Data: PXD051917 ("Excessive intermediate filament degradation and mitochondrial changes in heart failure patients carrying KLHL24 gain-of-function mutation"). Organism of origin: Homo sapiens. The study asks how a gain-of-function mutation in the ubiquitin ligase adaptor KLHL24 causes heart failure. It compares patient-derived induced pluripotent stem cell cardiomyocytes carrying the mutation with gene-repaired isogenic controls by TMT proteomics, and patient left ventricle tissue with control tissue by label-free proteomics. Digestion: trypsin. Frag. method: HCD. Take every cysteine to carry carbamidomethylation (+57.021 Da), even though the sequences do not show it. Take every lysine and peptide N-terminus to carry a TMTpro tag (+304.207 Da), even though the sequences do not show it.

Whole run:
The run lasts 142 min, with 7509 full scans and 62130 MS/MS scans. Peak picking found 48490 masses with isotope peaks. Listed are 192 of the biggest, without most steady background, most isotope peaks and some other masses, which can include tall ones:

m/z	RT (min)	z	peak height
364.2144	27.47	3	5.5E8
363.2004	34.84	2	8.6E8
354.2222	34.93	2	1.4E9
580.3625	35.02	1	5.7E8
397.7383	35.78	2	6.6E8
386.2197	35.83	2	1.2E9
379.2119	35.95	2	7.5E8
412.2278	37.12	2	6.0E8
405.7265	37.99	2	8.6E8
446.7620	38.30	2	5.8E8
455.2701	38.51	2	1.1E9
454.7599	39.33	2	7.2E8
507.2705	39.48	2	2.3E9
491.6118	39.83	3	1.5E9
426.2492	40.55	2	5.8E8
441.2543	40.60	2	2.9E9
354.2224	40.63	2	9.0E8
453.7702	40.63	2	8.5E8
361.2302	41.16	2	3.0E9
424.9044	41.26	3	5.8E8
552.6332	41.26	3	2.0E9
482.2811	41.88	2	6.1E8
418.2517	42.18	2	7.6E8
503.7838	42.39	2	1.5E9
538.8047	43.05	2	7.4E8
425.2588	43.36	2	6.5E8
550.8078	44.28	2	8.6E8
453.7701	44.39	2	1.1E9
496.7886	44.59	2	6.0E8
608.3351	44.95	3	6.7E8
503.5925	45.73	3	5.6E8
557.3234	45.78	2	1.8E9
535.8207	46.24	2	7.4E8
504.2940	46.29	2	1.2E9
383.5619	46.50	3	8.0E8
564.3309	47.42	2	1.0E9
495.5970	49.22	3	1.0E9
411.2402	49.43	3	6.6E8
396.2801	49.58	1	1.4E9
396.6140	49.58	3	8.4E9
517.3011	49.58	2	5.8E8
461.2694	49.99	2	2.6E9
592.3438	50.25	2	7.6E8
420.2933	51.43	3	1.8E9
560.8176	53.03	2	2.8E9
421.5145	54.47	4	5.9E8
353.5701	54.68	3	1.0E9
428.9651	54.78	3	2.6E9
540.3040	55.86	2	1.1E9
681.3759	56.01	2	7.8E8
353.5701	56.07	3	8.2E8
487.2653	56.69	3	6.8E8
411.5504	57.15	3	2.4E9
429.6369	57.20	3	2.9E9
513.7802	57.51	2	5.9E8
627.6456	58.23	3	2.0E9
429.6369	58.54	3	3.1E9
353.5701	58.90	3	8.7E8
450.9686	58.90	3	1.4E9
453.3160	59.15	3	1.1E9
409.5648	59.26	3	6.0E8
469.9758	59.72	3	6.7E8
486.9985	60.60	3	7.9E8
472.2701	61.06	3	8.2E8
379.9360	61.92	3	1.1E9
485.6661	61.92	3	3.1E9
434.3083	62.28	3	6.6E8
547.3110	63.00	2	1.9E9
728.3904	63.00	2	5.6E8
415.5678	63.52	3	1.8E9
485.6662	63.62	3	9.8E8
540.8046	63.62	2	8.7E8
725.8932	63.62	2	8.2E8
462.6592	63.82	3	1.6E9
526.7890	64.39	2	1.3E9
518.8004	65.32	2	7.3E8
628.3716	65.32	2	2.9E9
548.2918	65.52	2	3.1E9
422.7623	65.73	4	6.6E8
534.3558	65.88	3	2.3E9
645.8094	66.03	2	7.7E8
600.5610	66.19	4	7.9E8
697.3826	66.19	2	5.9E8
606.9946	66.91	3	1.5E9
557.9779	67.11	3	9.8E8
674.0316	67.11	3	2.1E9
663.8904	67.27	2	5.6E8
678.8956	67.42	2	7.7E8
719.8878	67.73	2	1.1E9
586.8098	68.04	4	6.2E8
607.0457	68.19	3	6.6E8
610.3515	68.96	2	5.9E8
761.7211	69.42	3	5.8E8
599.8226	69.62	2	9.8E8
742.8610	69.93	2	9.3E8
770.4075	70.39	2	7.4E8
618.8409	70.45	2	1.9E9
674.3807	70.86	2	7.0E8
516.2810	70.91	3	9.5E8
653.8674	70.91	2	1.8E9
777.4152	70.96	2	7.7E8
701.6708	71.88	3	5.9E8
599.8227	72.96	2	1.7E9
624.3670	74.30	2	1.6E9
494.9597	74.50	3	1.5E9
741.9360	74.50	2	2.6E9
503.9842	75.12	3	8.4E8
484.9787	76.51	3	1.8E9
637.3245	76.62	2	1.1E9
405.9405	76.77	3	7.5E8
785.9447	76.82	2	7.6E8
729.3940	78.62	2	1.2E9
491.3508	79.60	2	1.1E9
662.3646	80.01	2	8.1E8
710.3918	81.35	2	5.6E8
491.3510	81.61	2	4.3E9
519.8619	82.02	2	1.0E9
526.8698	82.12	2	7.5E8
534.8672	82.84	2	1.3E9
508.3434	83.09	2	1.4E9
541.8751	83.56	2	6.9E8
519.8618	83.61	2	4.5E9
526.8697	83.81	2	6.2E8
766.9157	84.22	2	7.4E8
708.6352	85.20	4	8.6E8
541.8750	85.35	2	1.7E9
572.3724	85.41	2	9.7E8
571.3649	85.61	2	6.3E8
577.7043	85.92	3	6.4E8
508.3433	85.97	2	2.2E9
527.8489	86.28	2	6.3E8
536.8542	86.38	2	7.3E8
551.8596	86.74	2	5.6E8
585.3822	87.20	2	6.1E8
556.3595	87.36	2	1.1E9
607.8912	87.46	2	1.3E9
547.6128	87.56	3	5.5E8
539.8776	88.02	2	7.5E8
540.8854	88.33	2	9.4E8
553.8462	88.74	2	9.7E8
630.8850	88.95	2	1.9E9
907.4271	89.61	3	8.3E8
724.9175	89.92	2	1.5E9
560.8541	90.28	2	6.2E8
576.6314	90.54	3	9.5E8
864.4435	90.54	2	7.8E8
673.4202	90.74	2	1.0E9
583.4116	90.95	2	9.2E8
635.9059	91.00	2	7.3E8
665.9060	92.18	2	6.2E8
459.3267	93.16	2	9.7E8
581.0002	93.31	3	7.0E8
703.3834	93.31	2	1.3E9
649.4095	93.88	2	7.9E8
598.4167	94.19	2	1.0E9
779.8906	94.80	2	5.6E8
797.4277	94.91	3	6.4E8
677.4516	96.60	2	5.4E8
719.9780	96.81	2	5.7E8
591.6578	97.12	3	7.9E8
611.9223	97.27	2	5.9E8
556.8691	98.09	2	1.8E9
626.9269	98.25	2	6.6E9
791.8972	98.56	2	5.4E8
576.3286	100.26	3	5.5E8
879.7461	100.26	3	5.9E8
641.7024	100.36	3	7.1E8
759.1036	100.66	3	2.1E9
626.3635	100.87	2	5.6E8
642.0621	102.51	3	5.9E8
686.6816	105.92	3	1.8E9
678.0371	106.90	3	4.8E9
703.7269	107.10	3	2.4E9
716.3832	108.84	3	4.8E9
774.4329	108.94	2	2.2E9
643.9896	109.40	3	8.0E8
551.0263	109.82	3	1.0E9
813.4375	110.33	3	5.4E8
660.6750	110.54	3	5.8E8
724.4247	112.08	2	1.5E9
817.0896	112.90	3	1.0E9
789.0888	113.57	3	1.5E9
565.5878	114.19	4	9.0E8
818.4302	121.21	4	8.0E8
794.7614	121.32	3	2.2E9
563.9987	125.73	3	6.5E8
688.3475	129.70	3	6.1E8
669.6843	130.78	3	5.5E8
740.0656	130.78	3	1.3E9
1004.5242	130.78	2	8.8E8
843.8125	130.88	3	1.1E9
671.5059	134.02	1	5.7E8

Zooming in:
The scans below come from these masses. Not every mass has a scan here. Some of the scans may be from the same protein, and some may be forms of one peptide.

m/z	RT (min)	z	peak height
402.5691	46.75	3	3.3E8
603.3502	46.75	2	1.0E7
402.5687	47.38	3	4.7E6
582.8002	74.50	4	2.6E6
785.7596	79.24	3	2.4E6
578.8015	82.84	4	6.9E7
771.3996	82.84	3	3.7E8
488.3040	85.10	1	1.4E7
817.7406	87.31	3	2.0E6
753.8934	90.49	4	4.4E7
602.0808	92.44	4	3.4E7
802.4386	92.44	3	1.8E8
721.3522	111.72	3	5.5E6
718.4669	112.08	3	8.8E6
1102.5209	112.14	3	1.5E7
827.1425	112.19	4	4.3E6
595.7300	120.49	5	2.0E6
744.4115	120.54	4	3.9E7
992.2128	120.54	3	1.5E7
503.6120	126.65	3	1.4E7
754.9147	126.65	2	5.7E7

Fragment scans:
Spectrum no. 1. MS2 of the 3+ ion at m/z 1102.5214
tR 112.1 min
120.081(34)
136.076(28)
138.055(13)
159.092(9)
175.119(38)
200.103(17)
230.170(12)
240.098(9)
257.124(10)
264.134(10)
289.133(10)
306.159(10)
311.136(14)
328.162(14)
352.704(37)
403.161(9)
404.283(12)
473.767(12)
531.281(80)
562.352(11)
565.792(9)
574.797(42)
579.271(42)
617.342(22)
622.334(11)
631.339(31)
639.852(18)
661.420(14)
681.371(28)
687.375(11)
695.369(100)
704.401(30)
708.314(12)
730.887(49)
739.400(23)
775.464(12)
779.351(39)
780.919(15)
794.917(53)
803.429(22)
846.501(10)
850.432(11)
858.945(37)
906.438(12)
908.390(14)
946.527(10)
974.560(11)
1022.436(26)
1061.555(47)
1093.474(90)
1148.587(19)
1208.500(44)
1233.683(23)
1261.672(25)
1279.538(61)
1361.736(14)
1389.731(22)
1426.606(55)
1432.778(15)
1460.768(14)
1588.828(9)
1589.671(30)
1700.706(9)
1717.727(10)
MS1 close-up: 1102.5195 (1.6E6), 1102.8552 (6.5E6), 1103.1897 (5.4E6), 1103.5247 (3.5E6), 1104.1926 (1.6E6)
Peptide call: RQDLEDSLQAQQYFADANEAESWMR
Assignment confidence: firm, 99%
Protein: Spectrin alpha chain, non-erythrocytic 1 (SPTAN1, Q13813)
Fragment ions: 120.081 [imm(F)]; 136.076 [imm(Y)]; 159.092 [imm(W)]; 175.119 [y(1)]; 200.103 [internal QA]; 257.124 [internal QQ]; 289.133 [y(2)-NH3]; 306.159 [y(2)]; 328.162 [internal QAQ]; 352.704 [b(3)++]; 403.161 [internal ESW]; 473.767 [b(5)++]; 531.281 [b(6)++]; 565.792 [b(7)-H2O++]; 574.797 [b(7)++]; 579.271 [y(4)]; 622.334 [b(8)-H2O++]; 631.339 [b(8)++]; 687.375 [b(3)-NH3]; 695.369 [b(9)++]; 704.401 [b(3)]; 708.314 [y(5)]; 730.887 [b(10)++]; 779.351 [y(6)]; 794.917 [b(11)++]; 850.432 [b(12)-NH3++]; 858.945 [b(12)++]; 908.390 [y(7)]; 946.527 [b(5)]; 1022.436 [y(8)]; 1061.555 [b(6)]; 1093.474 [y(9)]; 1148.587 [b(7)]; 1208.500 [y(10)]; 1233.683 [a(8)]; 1261.672 [b(8)]; 1279.538 [y(11)]; 1361.736 [a(9)]; 1389.731 [b(9)]; 1426.606 [y(12)]; 1432.778 [a(10)]; 1460.768 [b(10)]; 1588.828 [b(11)]; 1589.671 [y(13)]; 1700.706 [y(14)-NH3]; 1717.727 [y(14)]

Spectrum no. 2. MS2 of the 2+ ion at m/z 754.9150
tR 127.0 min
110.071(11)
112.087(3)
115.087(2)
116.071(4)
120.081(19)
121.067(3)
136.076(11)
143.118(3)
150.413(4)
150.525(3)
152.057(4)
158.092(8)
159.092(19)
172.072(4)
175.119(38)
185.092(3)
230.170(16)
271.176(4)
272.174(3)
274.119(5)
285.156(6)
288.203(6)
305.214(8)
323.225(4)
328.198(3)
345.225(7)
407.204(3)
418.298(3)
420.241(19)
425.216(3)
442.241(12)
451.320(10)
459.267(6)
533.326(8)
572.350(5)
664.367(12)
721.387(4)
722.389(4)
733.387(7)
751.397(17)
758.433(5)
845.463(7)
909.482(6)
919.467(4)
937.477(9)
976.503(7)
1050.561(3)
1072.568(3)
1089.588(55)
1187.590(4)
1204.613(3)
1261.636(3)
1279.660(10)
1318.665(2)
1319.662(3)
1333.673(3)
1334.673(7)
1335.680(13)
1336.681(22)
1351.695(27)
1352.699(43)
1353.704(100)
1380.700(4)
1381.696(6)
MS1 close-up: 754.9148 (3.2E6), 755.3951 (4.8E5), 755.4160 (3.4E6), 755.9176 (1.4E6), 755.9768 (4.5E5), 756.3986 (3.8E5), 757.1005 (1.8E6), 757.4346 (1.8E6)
Peptide call: DLMSWINGIR
Assignment confidence: firm, 99%
Protein: Spectrin alpha chain, non-erythrocytic 1 (SPTAN1, Q13813)
Fragment ions: 112.087 [imm(R-NH3)]; 158.092 [y(1)-NH3]; 159.092 [imm(W)]; 172.072 [internal NG]; 175.119 [y(1)]; 271.176 [y(2)-NH3]; 274.119 [internal SW]; 285.156 [internal ING]; 288.203 [y(2)]; 305.214 [tag ion]; 328.198 [y(3)-NH3]; 345.225 [y(3)]; 420.241 [b(1)]; 442.241 [y(4)-NH3]; 459.267 [y(4)]; 533.326 [b(2)]; 572.350 [y(5)]; 664.367 [b(3)]; 733.387 [b(4)-H2O]; 751.397 [b(4)]; 758.433 [y(6)]; 845.463 [y(7)]; 909.482 [a(5)]; 919.467 [b(5)-H2O]; 937.477 [b(5)]; 976.503 [y(8)]; 1050.561 [b(6)]; 1072.568 [y(9)-NH3]; 1089.588 [y(9)]

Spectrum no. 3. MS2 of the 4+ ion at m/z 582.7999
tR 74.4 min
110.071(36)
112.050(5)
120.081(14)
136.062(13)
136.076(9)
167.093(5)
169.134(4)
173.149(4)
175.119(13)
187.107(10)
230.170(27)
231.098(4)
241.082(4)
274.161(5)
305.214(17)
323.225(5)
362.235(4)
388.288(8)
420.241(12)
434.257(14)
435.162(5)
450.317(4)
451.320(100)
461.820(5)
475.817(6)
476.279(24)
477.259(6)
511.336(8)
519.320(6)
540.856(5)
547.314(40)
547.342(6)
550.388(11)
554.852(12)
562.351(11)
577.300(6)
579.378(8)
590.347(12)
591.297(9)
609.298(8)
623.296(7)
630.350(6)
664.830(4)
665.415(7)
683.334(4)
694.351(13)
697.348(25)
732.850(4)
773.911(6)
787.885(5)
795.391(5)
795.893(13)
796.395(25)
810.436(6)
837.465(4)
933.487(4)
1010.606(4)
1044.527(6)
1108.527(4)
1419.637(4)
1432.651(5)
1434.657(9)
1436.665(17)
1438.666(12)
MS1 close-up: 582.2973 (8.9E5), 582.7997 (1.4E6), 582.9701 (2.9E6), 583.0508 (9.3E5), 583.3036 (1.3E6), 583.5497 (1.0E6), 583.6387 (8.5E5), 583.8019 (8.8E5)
Peptide call: GNAM[Oxidation]VEEGHFAAEDVK
Assignment confidence: firm, 99%
Protein: Spectrin alpha chain, non-erythrocytic 1 (SPTAN1, Q13813)
Fragment ions: 110.071 [imm(H)]; 120.081 [imm(F)]; 305.214 [tag ion]; 362.235 [b(1)]; 451.320 [y(1)]; 476.279 [b(2)]; 519.320 [a(3)]; 547.314 [b(3)]; 550.388 [y(2)]; 623.296 [b(9)++]; 630.350 [b(4)-CH4SO]; 665.415 [y(3)]; 694.351 [b(4)]; 1044.527 [b(8)-CH4SO]; 1108.527 [b(8)]

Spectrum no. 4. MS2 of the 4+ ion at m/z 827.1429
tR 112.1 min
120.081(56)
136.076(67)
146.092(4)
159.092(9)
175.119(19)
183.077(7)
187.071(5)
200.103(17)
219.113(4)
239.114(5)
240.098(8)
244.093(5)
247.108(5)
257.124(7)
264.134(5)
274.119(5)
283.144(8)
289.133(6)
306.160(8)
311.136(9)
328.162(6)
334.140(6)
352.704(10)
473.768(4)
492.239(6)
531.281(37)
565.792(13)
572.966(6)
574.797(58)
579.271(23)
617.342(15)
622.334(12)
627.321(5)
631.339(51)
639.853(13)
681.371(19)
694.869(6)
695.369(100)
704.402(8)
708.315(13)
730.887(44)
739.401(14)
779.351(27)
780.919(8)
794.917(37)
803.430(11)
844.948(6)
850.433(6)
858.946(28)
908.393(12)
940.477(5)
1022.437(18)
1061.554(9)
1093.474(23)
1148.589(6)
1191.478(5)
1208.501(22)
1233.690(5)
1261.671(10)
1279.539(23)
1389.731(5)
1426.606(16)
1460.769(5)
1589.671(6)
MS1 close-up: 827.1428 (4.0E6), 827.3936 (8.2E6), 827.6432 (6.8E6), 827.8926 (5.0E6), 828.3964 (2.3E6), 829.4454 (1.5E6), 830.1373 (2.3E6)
The same neutral mass as scan 1, in a different charge state and at about the same time. The peaks in common include that scan's y(6), y(7), y(8), y(9), y(10), y(11), y(12) and y(13).
Peptide call: RQDLEDSLQAQQYFADANEAESWMR
Assignment confidence: firm, 99%
Protein: Spectrin alpha chain, non-erythrocytic 1 (SPTAN1, Q13813)
Fragment ions: 120.081 [imm(F)]; 136.076 [imm(Y)]; 159.092 [imm(W)]; 175.119 [y(1)]; 187.071 [internal AD]; 200.103 [internal QA]; 219.113 [internal FA]; 244.093 [internal QD]; 257.124 [internal QQ]; 274.119 [internal SW]; 289.133 [y(2)-NH3]; 306.160 [y(2)]; 328.162 [internal QAQ]; 334.140 [internal FAD]; 352.704 [b(3)++]; 473.768 [b(5)++]; 492.239 [y(3)]; 531.281 [b(6)++]; 565.792 [b(7)-H2O++]; 574.797 [b(7)++]; 579.271 [y(4)]; 622.334 [b(8)-H2O++]; 631.339 [b(8)++]; 695.369 [b(9)++]; 704.402 [b(3)]; 708.315 [y(5)]; 730.887 [b(10)++]; 779.351 [y(6)]; 794.917 [b(11)++]; 850.433 [b(12)-NH3++]; 858.946 [b(12)++]; 908.393 [y(7)]; 940.477 [b(13)++]; 1022.437 [y(8)]; 1061.554 [b(6)]; 1093.474 [y(9)]; 1148.589 [b(7)]; 1191.478 [y(10)-NH3]; 1208.501 [y(10)]; 1261.671 [b(8)]; 1279.539 [y(11)]; 1389.731 [b(9)]; 1426.606 [y(12)]; 1460.769 [b(10)]; 1589.671 [y(13)]

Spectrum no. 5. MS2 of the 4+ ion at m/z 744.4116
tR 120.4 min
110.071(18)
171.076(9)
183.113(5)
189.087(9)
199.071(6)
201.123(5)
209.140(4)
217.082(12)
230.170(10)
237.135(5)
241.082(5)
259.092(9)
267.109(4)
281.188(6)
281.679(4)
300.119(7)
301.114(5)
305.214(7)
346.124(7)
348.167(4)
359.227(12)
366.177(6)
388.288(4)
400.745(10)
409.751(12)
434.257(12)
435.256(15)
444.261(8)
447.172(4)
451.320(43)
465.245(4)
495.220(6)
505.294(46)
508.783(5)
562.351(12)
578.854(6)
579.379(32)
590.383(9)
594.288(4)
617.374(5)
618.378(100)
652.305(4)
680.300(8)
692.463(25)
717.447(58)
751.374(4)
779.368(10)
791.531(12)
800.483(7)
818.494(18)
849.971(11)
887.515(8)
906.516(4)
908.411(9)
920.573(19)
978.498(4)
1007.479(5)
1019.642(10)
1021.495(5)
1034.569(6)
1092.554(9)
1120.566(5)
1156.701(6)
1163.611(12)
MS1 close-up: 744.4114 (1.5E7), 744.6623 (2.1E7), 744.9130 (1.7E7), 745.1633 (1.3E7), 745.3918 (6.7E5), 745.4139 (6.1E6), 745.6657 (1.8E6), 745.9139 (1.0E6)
Peptide call: EAIVTSEELGQDLEHVEVLQK
Assignment confidence: firm, 99%
Protein: Spectrin alpha chain, non-erythrocytic 1 (SPTAN1, Q13813)
Fragment ions: 110.071 [imm(H)]; 171.076 [internal TS-H2O]; 183.113 [internal VT-H2O]; 189.087 [internal TS]; 199.071 [internal SE-H2O]; 201.123 [internal VT]; 209.140 [internal HV-CO]; 217.082 [internal SE]; 237.135 [internal HV]; 241.082 [internal EE-H2O]; 259.092 [internal EE]; 267.109 [internal EH]; 281.679 [y(2)-NH3++]; 301.114 [internal GQD]; 305.214 [tag ion]; 346.124 [internal SEE]; 348.167 [internal EHV-H2O]; 366.177 [internal EHV]; 434.257 [b(1)]; 447.172 [internal TSEE]; 451.320 [y(1)]; 465.245 [internal HVEV]; 495.220 [internal DLEH]; 505.294 [b(2)]; 562.351 [y(2)-NH3]; 578.854 [y(7)++]; 579.379 [y(2)]; 590.383 [a(3)]; 618.378 [b(3)]; 692.463 [y(3)]; 717.447 [b(4)]; 791.531 [y(4)]; 800.483 [b(5)-H2O]; 818.494 [b(5)]; 849.971 [y(12)++]; 887.515 [b(6)-H2O]; 906.516 [y(13)++]; 920.573 [y(5)]; 978.498 [b(15)++]; 1019.642 [y(6)]; 1034.569 [b(7)]; 1092.554 [b(17)++]; 1156.701 [y(7)]; 1163.611 [b(8)]

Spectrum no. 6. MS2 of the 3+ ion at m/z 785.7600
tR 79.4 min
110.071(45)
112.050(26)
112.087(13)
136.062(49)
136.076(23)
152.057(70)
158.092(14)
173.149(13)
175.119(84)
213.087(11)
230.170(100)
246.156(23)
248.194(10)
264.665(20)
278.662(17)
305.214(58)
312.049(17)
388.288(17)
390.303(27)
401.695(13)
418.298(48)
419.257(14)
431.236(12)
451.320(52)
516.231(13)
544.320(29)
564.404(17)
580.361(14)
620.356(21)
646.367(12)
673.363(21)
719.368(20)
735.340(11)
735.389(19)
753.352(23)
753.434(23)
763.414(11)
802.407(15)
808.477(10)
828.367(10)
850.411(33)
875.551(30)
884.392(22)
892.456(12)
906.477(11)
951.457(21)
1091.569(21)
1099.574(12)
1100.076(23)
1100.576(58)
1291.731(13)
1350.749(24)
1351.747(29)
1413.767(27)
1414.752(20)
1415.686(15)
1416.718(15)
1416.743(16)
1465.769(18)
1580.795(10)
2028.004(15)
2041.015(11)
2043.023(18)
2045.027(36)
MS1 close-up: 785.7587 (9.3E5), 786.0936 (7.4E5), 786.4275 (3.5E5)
Peptide call: LSDDN[Deamidated]TIGKEEIQQR
Assignment confidence: firm, 99%
Protein: Spectrin alpha chain, non-erythrocytic 1 (SPTAN1, Q13813)
Fragment ions: 112.087 [imm(R-NH3)]; 158.092 [y(1)-NH3]; 175.119 [y(1)]; 305.214 [tag ion]; 390.303 [a(1)]; 418.298 [b(1)]; 431.236 [y(3)]; 544.320 [y(4)]; 620.356 [b(3)]; 646.367 [y(8)++]; 673.363 [y(5)]; 735.389 [b(4)]; 753.434 [y(10)++]; 802.407 [y(6)]; 850.411 [b(5)]; 906.477 [b(11)++]; 951.457 [b(6)]; 1291.731 [y(8)]

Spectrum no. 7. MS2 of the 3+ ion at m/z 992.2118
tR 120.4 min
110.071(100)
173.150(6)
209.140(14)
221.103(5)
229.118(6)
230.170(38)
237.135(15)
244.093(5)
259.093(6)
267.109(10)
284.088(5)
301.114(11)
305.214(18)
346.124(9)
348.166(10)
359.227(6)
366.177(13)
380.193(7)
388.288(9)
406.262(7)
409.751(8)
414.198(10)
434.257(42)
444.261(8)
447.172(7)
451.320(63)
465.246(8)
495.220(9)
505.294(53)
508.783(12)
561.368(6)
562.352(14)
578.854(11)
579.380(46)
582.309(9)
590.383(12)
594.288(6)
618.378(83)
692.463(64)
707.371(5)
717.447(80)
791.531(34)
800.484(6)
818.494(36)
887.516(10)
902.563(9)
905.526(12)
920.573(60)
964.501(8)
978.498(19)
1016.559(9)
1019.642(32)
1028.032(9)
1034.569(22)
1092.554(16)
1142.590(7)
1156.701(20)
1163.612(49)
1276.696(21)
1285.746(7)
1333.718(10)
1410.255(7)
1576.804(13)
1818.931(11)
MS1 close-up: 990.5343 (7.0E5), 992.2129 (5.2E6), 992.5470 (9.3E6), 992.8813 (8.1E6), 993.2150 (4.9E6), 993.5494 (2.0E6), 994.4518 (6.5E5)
The same neutral mass as scan 5, at another charge and at about the same time. Shared peaks include that scan's y(1), y(2), y(3), y(4), y(5), y(6), y(7) and y(7)++.
Peptide call: EAIVTSEELGQDLEHVEVLQK
Assignment confidence: firm, 99%
Protein: Spectrin alpha chain, non-erythrocytic 1 (SPTAN1, Q13813)
Fragment ions: 110.071 [imm(H)]; 209.140 [internal HV-CO]; 229.118 [internal DL]; 237.135 [internal HV]; 244.093 [internal QD]; 259.093 [internal EE]; 267.109 [internal EH]; 301.114 [internal GQD]; 305.214 [tag ion]; 346.124 [internal SEE]; 348.166 [internal EHV-H2O]; 366.177 [internal EHV]; 380.193 [internal LEH]; 406.262 [a(1)]; 414.198 [internal LGQD]; 434.257 [b(1)]; 447.172 [internal TSEE]; 451.320 [y(1)]; 465.246 [internal HVEV]; 495.220 [internal DLEH]; 505.294 [b(2)]; 561.368 [y(2)-H2O]; 562.352 [y(2)-NH3]; 578.854 [y(7)++]; 579.380 [y(2)]; 590.383 [a(3)]; 618.378 [b(3)]; 692.463 [y(3)]; 717.447 [b(4)]; 791.531 [y(4)]; 800.484 [b(5)-H2O]; 818.494 [b(5)]; 887.516 [b(6)-H2O]; 902.563 [y(5)-H2O]; 905.526 [b(6)]; 920.573 [y(5)]; 978.498 [b(15)++]; 1016.559 [b(7)-H2O]; 1019.642 [y(6)]; 1028.032 [b(16)++]; 1034.569 [b(7)]; 1092.554 [b(17)++]; 1156.701 [y(7)]; 1163.612 [b(8)]; 1276.696 [b(9)]; 1285.746 [y(8)]; 1333.718 [b(10)]; 1576.804 [b(12)]; 1818.931 [b(14)]

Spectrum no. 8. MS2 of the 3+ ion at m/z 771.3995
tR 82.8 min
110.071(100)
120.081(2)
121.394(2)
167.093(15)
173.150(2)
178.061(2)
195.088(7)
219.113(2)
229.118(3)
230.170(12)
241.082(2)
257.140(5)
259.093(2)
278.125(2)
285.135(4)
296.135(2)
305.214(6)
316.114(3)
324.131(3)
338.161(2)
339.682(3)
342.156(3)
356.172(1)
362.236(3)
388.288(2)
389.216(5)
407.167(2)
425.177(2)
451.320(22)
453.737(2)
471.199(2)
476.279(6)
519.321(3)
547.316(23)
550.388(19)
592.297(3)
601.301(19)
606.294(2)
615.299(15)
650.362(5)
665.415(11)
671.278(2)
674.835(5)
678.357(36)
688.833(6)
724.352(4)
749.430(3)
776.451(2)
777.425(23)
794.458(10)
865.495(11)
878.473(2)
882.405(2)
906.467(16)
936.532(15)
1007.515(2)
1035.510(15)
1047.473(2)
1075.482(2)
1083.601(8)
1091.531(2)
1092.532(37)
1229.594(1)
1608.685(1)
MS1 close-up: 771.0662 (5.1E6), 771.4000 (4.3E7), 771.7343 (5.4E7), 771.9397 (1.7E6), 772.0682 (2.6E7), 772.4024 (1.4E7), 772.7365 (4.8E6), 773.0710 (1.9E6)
Against scan 3, this peptide measures about 15.99 Da lighter. The peaks in common include scan 3's b(1), b(2), b(3), y(1), y(2) and y(3). Shifted by that mass, divided by the ion's charge: scan 3's b(4) to 678.357, b(8) to 1092.532, b(9)++ to 615.299.
Peptide call: GNAMVEEGHFAAEDVK
Assignment confidence: firm, 99%
Protein: Spectrin alpha chain, non-erythrocytic 1 (SPTAN1, Q13813)
Fragment ions: 110.071 [imm(H)]; 120.081 [imm(F)]; 167.093 [internal GH-CO]; 195.088 [internal GH]; 219.113 [internal FA]; 229.118 [internal VE]; 241.082 [internal EE-H2O]; 257.140 [internal HF-CO]; 259.093 [internal EE]; 285.135 [internal HF]; 305.214 [tag ion]; 316.114 [internal EEG]; 324.131 [internal EGH]; 342.156 [internal GHF]; 356.172 [internal HFA]; 362.236 [b(1)]; 389.216 [y(4)-NH3++]; 451.320 [y(1)]; 471.199 [internal EGHF]; 476.279 [b(2)]; 519.321 [a(3)]; 547.316 [b(3)]; 550.388 [y(2)]; 606.294 [b(9)-H2O++]; 615.299 [b(9)++]; 650.362 [a(4)]; 665.415 [y(3)]; 678.357 [b(4)]; 688.833 [b(10)++]; 724.352 [b(11)++]; 749.430 [a(5)]; 776.451 [y(4)-H2O]; 777.425 [b(5)]; 794.458 [y(4)]; 865.495 [y(5)]; 878.473 [a(6)]; 906.467 [b(6)]; 936.532 [y(6)]; 1007.515 [a(7)]; 1035.510 [b(7)]; 1083.601 [y(7)]; 1092.532 [b(8)]; 1229.594 [b(9)]

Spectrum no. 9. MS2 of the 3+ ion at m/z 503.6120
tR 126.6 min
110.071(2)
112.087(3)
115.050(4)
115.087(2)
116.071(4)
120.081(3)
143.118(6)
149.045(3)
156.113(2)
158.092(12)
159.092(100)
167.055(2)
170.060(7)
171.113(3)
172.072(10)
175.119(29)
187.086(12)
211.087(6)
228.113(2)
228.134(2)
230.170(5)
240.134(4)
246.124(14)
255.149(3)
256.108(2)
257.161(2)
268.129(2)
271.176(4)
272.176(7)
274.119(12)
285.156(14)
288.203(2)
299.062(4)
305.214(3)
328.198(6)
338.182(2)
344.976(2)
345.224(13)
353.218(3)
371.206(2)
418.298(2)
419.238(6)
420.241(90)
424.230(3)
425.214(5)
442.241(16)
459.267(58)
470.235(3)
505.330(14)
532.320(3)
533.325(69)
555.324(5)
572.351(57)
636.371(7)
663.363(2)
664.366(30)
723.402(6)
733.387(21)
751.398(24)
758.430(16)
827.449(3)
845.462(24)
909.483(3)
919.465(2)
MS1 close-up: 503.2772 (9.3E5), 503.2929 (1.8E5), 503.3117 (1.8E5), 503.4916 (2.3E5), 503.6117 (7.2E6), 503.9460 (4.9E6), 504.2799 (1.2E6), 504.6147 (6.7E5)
Same neutral mass as scan 2, in a different charge state and at about the same time. Shared peaks include scan 2's b(4), y(1), y(2), y(3), y(4), y(5), y(6) and y(7).
Peptide call: DLMSWINGIR
Assignment confidence: firm, 99%
Protein: Spectrin alpha chain, non-erythrocytic 1 (SPTAN1, Q13813)
Fragment ions: 112.087 [imm(R-NH3)]; 143.118 [internal GI-CO]; 158.092 [y(1)-NH3]; 159.092 [imm(W)]; 171.113 [internal GI]; 172.072 [internal NG]; 175.119 [y(1)]; 228.134 [internal IN]; 246.124 [internal SW-CO]; 256.108 [internal SW-H2O]; 271.176 [y(2)-NH3]; 274.119 [internal SW]; 285.156 [internal ING]; 288.203 [y(2)]; 305.214 [tag ion]; 328.198 [y(3)-NH3]; 345.224 [y(3)]; 371.206 [y(6)-NH3++]; 420.241 [b(1)]; 442.241 [y(4)-NH3]; 459.267 [y(4)]; 505.330 [a(2)]; 533.325 [b(2)]; 555.324 [y(5)-NH3]; 572.351 [y(5)]; 636.371 [a(3)]; 664.366 [b(3)]; 723.402 [a(4)]; 733.387 [b(4)-H2O]; 751.398 [b(4)]; 758.430 [y(6)]; 827.449 [y(7)-H2O]; 845.462 [y(7)]; 919.465 [b(5)-H2O]

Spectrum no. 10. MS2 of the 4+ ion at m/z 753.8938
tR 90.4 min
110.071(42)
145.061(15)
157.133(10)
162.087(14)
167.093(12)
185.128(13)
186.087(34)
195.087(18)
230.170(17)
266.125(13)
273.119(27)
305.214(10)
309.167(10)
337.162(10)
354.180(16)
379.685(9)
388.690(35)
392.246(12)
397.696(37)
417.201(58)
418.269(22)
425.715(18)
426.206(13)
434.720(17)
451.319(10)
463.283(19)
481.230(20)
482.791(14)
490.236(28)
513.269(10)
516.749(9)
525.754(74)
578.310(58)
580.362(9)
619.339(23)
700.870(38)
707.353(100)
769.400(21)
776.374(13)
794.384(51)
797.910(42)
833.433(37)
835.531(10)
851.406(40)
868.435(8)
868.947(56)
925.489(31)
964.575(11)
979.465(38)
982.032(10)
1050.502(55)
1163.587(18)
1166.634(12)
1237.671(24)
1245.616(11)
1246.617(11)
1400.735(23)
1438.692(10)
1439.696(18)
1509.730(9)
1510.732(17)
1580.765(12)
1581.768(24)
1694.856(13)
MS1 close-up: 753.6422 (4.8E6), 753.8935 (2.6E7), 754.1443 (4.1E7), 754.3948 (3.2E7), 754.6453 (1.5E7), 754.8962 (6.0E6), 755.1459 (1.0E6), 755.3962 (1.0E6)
Peptide call: SADESGQALLAAGHYASDEVREK
Assignment confidence: firm, 99%
Protein: Spectrin alpha chain, non-erythrocytic 1 (SPTAN1, Q13813)
Fragment ions: 110.071 [imm(H)]; 145.061 [internal SG]; 157.133 [internal AL-CO]; 167.093 [internal GH-CO]; 185.128 [internal AL]; 186.087 [internal GQ]; 195.087 [internal GH]; 266.125 [internal AGH]; 273.119 [internal SGQ]; 305.214 [tag ion]; 337.162 [internal AAGH]; 392.246 [b(1)]; 418.269 [y(4)++]; 451.319 [y(1)]; 463.283 [b(2)]; 482.791 [y(5)++]; 513.269 [y(10)+++]; 578.310 [b(3)]; 580.362 [y(2)]; 619.339 [y(8)++]; 700.870 [y(9)++]; 707.353 [b(4)]; 769.400 [y(10)++]; 776.374 [b(5)-H2O]; 794.384 [b(5)]; 797.910 [y(11)++]; 833.433 [y(12)++]; 835.531 [y(4)]; 851.406 [b(6)]; 868.947 [y(13)++]; 925.489 [y(14)++]; 964.575 [y(5)]; 979.465 [b(7)]; 982.032 [y(15)++]; 1050.502 [b(8)]; 1163.587 [b(9)]; 1166.634 [y(7)]; 1237.671 [y(8)]; 1400.735 [y(9)]

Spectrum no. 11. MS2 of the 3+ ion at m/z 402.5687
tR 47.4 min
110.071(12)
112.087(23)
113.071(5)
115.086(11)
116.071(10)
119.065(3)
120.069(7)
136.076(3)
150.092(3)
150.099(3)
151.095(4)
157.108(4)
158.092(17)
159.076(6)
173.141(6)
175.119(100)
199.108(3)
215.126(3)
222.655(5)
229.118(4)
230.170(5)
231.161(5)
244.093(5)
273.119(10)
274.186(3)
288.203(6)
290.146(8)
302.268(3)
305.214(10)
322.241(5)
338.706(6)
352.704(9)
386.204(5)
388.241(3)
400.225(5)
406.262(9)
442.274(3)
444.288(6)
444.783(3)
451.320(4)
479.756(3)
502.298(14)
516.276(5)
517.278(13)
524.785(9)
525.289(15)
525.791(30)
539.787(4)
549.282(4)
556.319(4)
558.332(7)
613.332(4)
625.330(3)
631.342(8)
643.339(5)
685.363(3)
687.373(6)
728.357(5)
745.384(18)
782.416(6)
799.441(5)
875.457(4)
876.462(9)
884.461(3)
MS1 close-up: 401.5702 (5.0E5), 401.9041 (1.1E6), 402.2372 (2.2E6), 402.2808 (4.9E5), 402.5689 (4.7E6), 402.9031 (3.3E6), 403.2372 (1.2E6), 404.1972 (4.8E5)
Peptide call: RNEVLDR
Assignment confidence: firm, 99%
Protein: Spectrin alpha chain, non-erythrocytic 1 (SPTAN1, Q13813)
Fragment ions: 112.087 [imm(R-NH3)]; 157.108 [y(1)-H2O]; 158.092 [y(1)-NH3]; 175.119 [y(1)]; 229.118 [internal EV]; 231.161 [b(1)++]; 244.093 [internal NE]; 273.119 [y(2)-NH3]; 290.146 [y(2)]; 305.214 [tag ion]; 352.704 [b(3)++]; 386.204 [y(3)-NH3]; 502.298 [y(4)]; 558.332 [b(2)-NH3]; 613.332 [y(5)-H2O]; 631.342 [y(5)]; 687.373 [b(3)-NH3]; 728.357 [y(6)-NH3]; 745.384 [y(6)]

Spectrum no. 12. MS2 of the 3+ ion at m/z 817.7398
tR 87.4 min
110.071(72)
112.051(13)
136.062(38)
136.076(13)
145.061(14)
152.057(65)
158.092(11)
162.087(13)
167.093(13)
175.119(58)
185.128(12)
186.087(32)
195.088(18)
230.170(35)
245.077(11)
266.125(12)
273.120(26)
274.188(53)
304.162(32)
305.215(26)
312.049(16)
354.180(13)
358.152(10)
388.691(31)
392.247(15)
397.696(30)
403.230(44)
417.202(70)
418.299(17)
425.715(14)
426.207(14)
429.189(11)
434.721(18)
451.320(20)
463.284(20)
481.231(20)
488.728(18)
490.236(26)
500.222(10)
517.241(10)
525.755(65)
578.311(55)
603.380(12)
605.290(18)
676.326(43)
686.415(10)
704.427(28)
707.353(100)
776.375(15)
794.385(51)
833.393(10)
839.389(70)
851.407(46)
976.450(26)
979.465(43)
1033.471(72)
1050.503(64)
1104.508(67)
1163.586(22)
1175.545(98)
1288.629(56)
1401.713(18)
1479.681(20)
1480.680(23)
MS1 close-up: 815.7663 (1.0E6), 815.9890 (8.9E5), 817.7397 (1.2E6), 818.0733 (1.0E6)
Relative to scan 10, this peptide measures about 561.35 Da lighter. Recurring here: that scan's b(2), b(3), b(4), b(5), b(6), b(7), b(8) and b(9). Shifted by that mass: that scan's y(4) to 274.188 (y(2) here), y(5) to 403.230 (y(3) here), y(7) to 605.290 (y(5) here), y(8) to 676.326 (y(6) here), y(9) to 839.389 (y(7) here).
Peptide call: SADESGQALLAAGHYASDEVR
Assignment confidence: firm, 99%
Protein: Spectrin alpha chain, non-erythrocytic 1 (SPTAN1, Q13813)
Fragment ions: 110.071 [imm(H)]; 136.076 [imm(Y)]; 145.061 [internal SG]; 158.092 [y(1)-NH3]; 167.093 [internal GH-CO]; 175.119 [y(1)]; 185.128 [internal AL]; 186.087 [internal GQ]; 195.088 [internal GH]; 245.077 [internal DE]; 266.125 [internal AGH]; 273.120 [internal SGQ]; 274.188 [y(2)]; 305.215 [tag ion]; 358.152 [internal GHY]; 392.247 [b(1)]; 403.230 [y(3)]; 429.189 [internal AGHY]; 463.284 [b(2)]; 488.728 [y(8)++]; 517.241 [y(9)++]; 578.311 [b(3)]; 605.290 [y(5)]; 676.326 [y(6)]; 707.353 [b(4)]; 776.375 [b(5)-H2O]; 794.385 [b(5)]; 833.393 [b(6)-H2O]; 839.389 [y(7)]; 851.407 [b(6)]; 976.450 [y(8)]; 979.465 [b(7)]; 1033.471 [y(9)]; 1050.503 [b(8)]; 1104.508 [y(10)]; 1163.586 [b(9)]; 1175.545 [y(11)]; 1288.629 [y(12)]; 1401.713 [y(13)]

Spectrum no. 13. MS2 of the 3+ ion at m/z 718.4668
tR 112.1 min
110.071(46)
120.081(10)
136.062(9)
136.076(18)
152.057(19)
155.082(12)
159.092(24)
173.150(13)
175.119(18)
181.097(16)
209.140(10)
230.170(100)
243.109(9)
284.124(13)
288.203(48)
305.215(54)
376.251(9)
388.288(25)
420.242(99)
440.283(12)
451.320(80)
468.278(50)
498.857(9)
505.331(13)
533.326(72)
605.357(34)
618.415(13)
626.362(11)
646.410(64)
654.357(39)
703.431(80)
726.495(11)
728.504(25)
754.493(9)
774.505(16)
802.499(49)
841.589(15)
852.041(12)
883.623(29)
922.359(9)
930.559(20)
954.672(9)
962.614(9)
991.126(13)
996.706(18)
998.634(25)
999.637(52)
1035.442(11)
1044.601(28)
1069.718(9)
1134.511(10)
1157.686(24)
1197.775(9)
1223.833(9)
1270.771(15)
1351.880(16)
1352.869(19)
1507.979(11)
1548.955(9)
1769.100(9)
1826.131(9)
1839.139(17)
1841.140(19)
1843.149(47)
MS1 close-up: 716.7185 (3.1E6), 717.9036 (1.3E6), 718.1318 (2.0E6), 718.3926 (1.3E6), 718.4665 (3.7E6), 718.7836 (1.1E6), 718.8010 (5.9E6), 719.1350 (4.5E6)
Peptide call: DLIGVQNLLKK
Assignment confidence: firm, 99%
Protein: Spectrin alpha chain, non-erythrocytic 1 (SPTAN1, Q13813)
Fragment ions: 243.109 [internal QN]; 305.215 [tag ion]; 420.242 [b(1)]; 451.320 [y(1)]; 498.857 [y(3)++]; 505.331 [a(2)]; 533.326 [b(2)]; 618.415 [a(3)]; 646.410 [b(3)]; 703.431 [b(4)]; 754.493 [y(8)++]; 774.505 [a(5)]; 802.499 [b(5)]; 852.041 [b(10)++]; 883.623 [y(2)]; 930.559 [b(6)]; 996.706 [y(3)]; 1044.601 [b(7)]; 1157.686 [b(8)]; 1223.833 [y(5)]; 1270.771 [b(9)]; 1351.880 [y(6)]; 1507.979 [y(8)]

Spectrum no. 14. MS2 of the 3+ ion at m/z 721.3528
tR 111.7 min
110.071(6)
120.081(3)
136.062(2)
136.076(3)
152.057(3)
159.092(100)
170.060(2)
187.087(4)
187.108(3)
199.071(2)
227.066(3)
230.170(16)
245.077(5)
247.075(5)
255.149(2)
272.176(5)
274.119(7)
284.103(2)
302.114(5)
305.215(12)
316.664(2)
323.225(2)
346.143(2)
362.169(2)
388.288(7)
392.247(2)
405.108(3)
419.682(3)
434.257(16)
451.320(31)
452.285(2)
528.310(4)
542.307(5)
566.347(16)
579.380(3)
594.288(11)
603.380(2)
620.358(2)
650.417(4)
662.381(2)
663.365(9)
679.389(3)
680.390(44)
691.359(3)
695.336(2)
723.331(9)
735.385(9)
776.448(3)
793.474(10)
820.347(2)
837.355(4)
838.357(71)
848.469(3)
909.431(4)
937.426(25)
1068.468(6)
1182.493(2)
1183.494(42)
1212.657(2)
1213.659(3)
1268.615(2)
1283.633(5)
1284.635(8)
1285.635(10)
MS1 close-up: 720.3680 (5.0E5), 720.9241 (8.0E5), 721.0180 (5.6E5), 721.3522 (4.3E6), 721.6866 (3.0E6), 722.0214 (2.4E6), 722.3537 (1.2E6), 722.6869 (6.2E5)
Peptide call: ECEDVMDWINDK
Assignment confidence: firm, 99%
Protein: Spectrin alpha chain, non-erythrocytic 1 (SPTAN1, Q13813)
Fragment ions: 159.092 [imm(W)]; 227.066 [internal ED-H2O]; 245.077 [internal ED]; 247.075 [internal MD]; 274.119 [internal DW-CO]; 302.114 [internal DW]; 305.215 [tag ion]; 346.143 [internal DVM]; 405.108 [internal CED]; 434.257 [b(1)]; 451.320 [y(1)]; 566.347 [y(2)]; 594.288 [b(2)]; 662.381 [y(3)-H2O]; 663.365 [y(3)-NH3]; 680.390 [y(3)]; 695.336 [a(3)]; 723.331 [b(3)]; 776.448 [y(4)-NH3]; 793.474 [y(4)]; 820.347 [b(4)-H2O]; 838.357 [b(4)]; 909.431 [a(5)]; 937.426 [b(5)]; 1068.468 [b(6)]; 1183.494 [b(7)]

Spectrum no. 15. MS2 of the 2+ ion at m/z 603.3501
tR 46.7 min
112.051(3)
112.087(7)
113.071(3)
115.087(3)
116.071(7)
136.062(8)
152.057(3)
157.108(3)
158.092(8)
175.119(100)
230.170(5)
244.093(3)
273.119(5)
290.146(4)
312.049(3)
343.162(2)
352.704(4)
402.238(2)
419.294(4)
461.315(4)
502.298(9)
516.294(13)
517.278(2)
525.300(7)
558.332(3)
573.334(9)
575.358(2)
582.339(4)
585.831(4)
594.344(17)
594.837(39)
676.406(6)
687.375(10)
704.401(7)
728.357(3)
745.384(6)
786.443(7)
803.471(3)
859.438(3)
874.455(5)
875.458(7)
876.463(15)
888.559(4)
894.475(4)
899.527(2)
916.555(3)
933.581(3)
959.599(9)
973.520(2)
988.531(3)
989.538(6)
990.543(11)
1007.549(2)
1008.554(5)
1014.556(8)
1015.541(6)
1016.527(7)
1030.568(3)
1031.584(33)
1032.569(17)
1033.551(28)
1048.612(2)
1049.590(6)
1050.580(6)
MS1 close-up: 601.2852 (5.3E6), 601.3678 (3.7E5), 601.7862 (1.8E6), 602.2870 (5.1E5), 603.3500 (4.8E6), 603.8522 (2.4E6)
The same neutral mass as scan 11, in a different charge state. The peaks in common include that scan's y(1), y(2), y(4) and y(6).
Peptide call: RNEVLDR
Assignment confidence: firm, 99%
Protein: Spectrin alpha chain, non-erythrocytic 1 (SPTAN1, Q13813)
Fragment ions: 112.087 [imm(R-NH3)]; 157.108 [y(1)-H2O]; 158.092 [y(1)-NH3]; 175.119 [y(1)]; 244.093 [internal NE]; 273.119 [y(2)-NH3]; 290.146 [y(2)]; 343.162 [internal NEV]; 402.238 [b(4)++]; 461.315 [b(1)]; 502.298 [y(4)]; 516.294 [b(6)++]; 558.332 [b(2)-NH3]; 575.358 [b(2)]; 594.344 [parent-H2O++]; 594.837 [parent-NH3++]; 676.406 [a(3)]; 687.375 [b(3)-NH3]; 704.401 [b(3)]; 728.357 [y(6)-NH3]; 745.384 [y(6)]; 786.443 [b(4)-NH3]; 803.471 [b(4)]; 888.559 [a(5)]; 899.527 [b(5)-NH3]; 916.555 [b(5)]; 1014.556 [b(6)-NH3]; 1031.584 [b(6)]

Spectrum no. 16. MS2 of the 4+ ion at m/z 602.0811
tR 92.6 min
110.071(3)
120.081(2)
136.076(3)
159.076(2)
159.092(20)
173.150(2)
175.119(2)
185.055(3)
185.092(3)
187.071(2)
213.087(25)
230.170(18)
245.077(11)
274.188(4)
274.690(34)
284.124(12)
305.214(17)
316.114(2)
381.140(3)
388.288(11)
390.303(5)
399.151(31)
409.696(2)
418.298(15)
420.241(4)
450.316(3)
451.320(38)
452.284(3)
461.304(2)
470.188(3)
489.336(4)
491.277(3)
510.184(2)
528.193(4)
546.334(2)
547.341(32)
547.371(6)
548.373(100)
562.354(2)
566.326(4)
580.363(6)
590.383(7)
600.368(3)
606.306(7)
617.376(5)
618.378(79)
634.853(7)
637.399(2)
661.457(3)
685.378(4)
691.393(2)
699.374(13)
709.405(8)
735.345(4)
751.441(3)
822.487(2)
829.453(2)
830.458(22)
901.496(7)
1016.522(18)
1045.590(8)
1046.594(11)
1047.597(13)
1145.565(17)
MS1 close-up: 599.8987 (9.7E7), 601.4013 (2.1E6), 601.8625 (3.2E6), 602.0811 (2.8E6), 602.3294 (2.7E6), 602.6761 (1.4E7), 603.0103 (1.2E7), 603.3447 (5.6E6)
Peptide call: DADETKEWIEEK
Assignment confidence: firm, 99%
Protein: Spectrin alpha chain, non-erythrocytic 1 (SPTAN1, Q13813)
Fragment ions: 159.092 [imm(W)]; 305.214 [tag ion]; 420.241 [b(1)]; 451.320 [y(1)]; 491.277 [b(2)]; 562.354 [y(2)-H2O]; 580.363 [y(2)]; 606.306 [b(3)]; 634.853 [b(6)++]; 691.393 [y(3)-H2O]; 699.374 [b(7)++]; 709.405 [y(3)]; 735.345 [b(4)]; 822.487 [y(4)]

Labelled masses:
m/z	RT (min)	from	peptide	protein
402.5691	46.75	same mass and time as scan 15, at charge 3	RNEVLDR	SPTAN1
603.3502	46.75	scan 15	RNEVLDR	SPTAN1
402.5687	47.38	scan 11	RNEVLDR	SPTAN1
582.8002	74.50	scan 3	GNAM[Oxidation]VEEGHFAAEDVK	SPTAN1
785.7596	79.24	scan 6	LSDDN[Deamidated]TIGKEEIQQR	SPTAN1
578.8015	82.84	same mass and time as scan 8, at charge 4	GNAMVEEGHFAAEDVK	SPTAN1
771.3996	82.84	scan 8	GNAMVEEGHFAAEDVK	SPTAN1
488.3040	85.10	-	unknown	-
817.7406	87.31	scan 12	SADESGQALLAAGHYASDEVR	SPTAN1
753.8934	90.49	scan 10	SADESGQALLAAGHYASDEVREK	SPTAN1
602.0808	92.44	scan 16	DADETKEWIEEK	SPTAN1
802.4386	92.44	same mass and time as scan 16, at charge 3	DADETKEWIEEK	SPTAN1
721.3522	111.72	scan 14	ECEDVMDWINDK	SPTAN1
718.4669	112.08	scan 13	DLIGVQNLLKK	SPTAN1
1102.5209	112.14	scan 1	RQDLEDSLQAQQYFADANEAESWMR	SPTAN1
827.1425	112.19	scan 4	RQDLEDSLQAQQYFADANEAESWMR	SPTAN1
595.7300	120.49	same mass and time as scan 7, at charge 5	EAIVTSEELGQDLEHVEVLQK	SPTAN1
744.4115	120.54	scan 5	EAIVTSEELGQDLEHVEVLQK	SPTAN1
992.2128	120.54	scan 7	EAIVTSEELGQDLEHVEVLQK	SPTAN1
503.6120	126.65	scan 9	DLMSWINGIR	SPTAN1
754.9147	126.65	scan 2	DLMSWINGIR	SPTAN1

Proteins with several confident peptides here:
- Scans 1, 2, 3, 4, 5, 6, 7, 8, 9, 10, 11, 12, 13, 14, 15 and 16: 11 peptides of Spectrin alpha chain, non-erythrocytic 1 (SPTAN1, Q13813). These scans cover residues 157-189, 419-441, 815-825, 847-862, 883-907, 1241-1252, 1350-1359, 1526-1532 and 1830-1844 of its 2472 residues.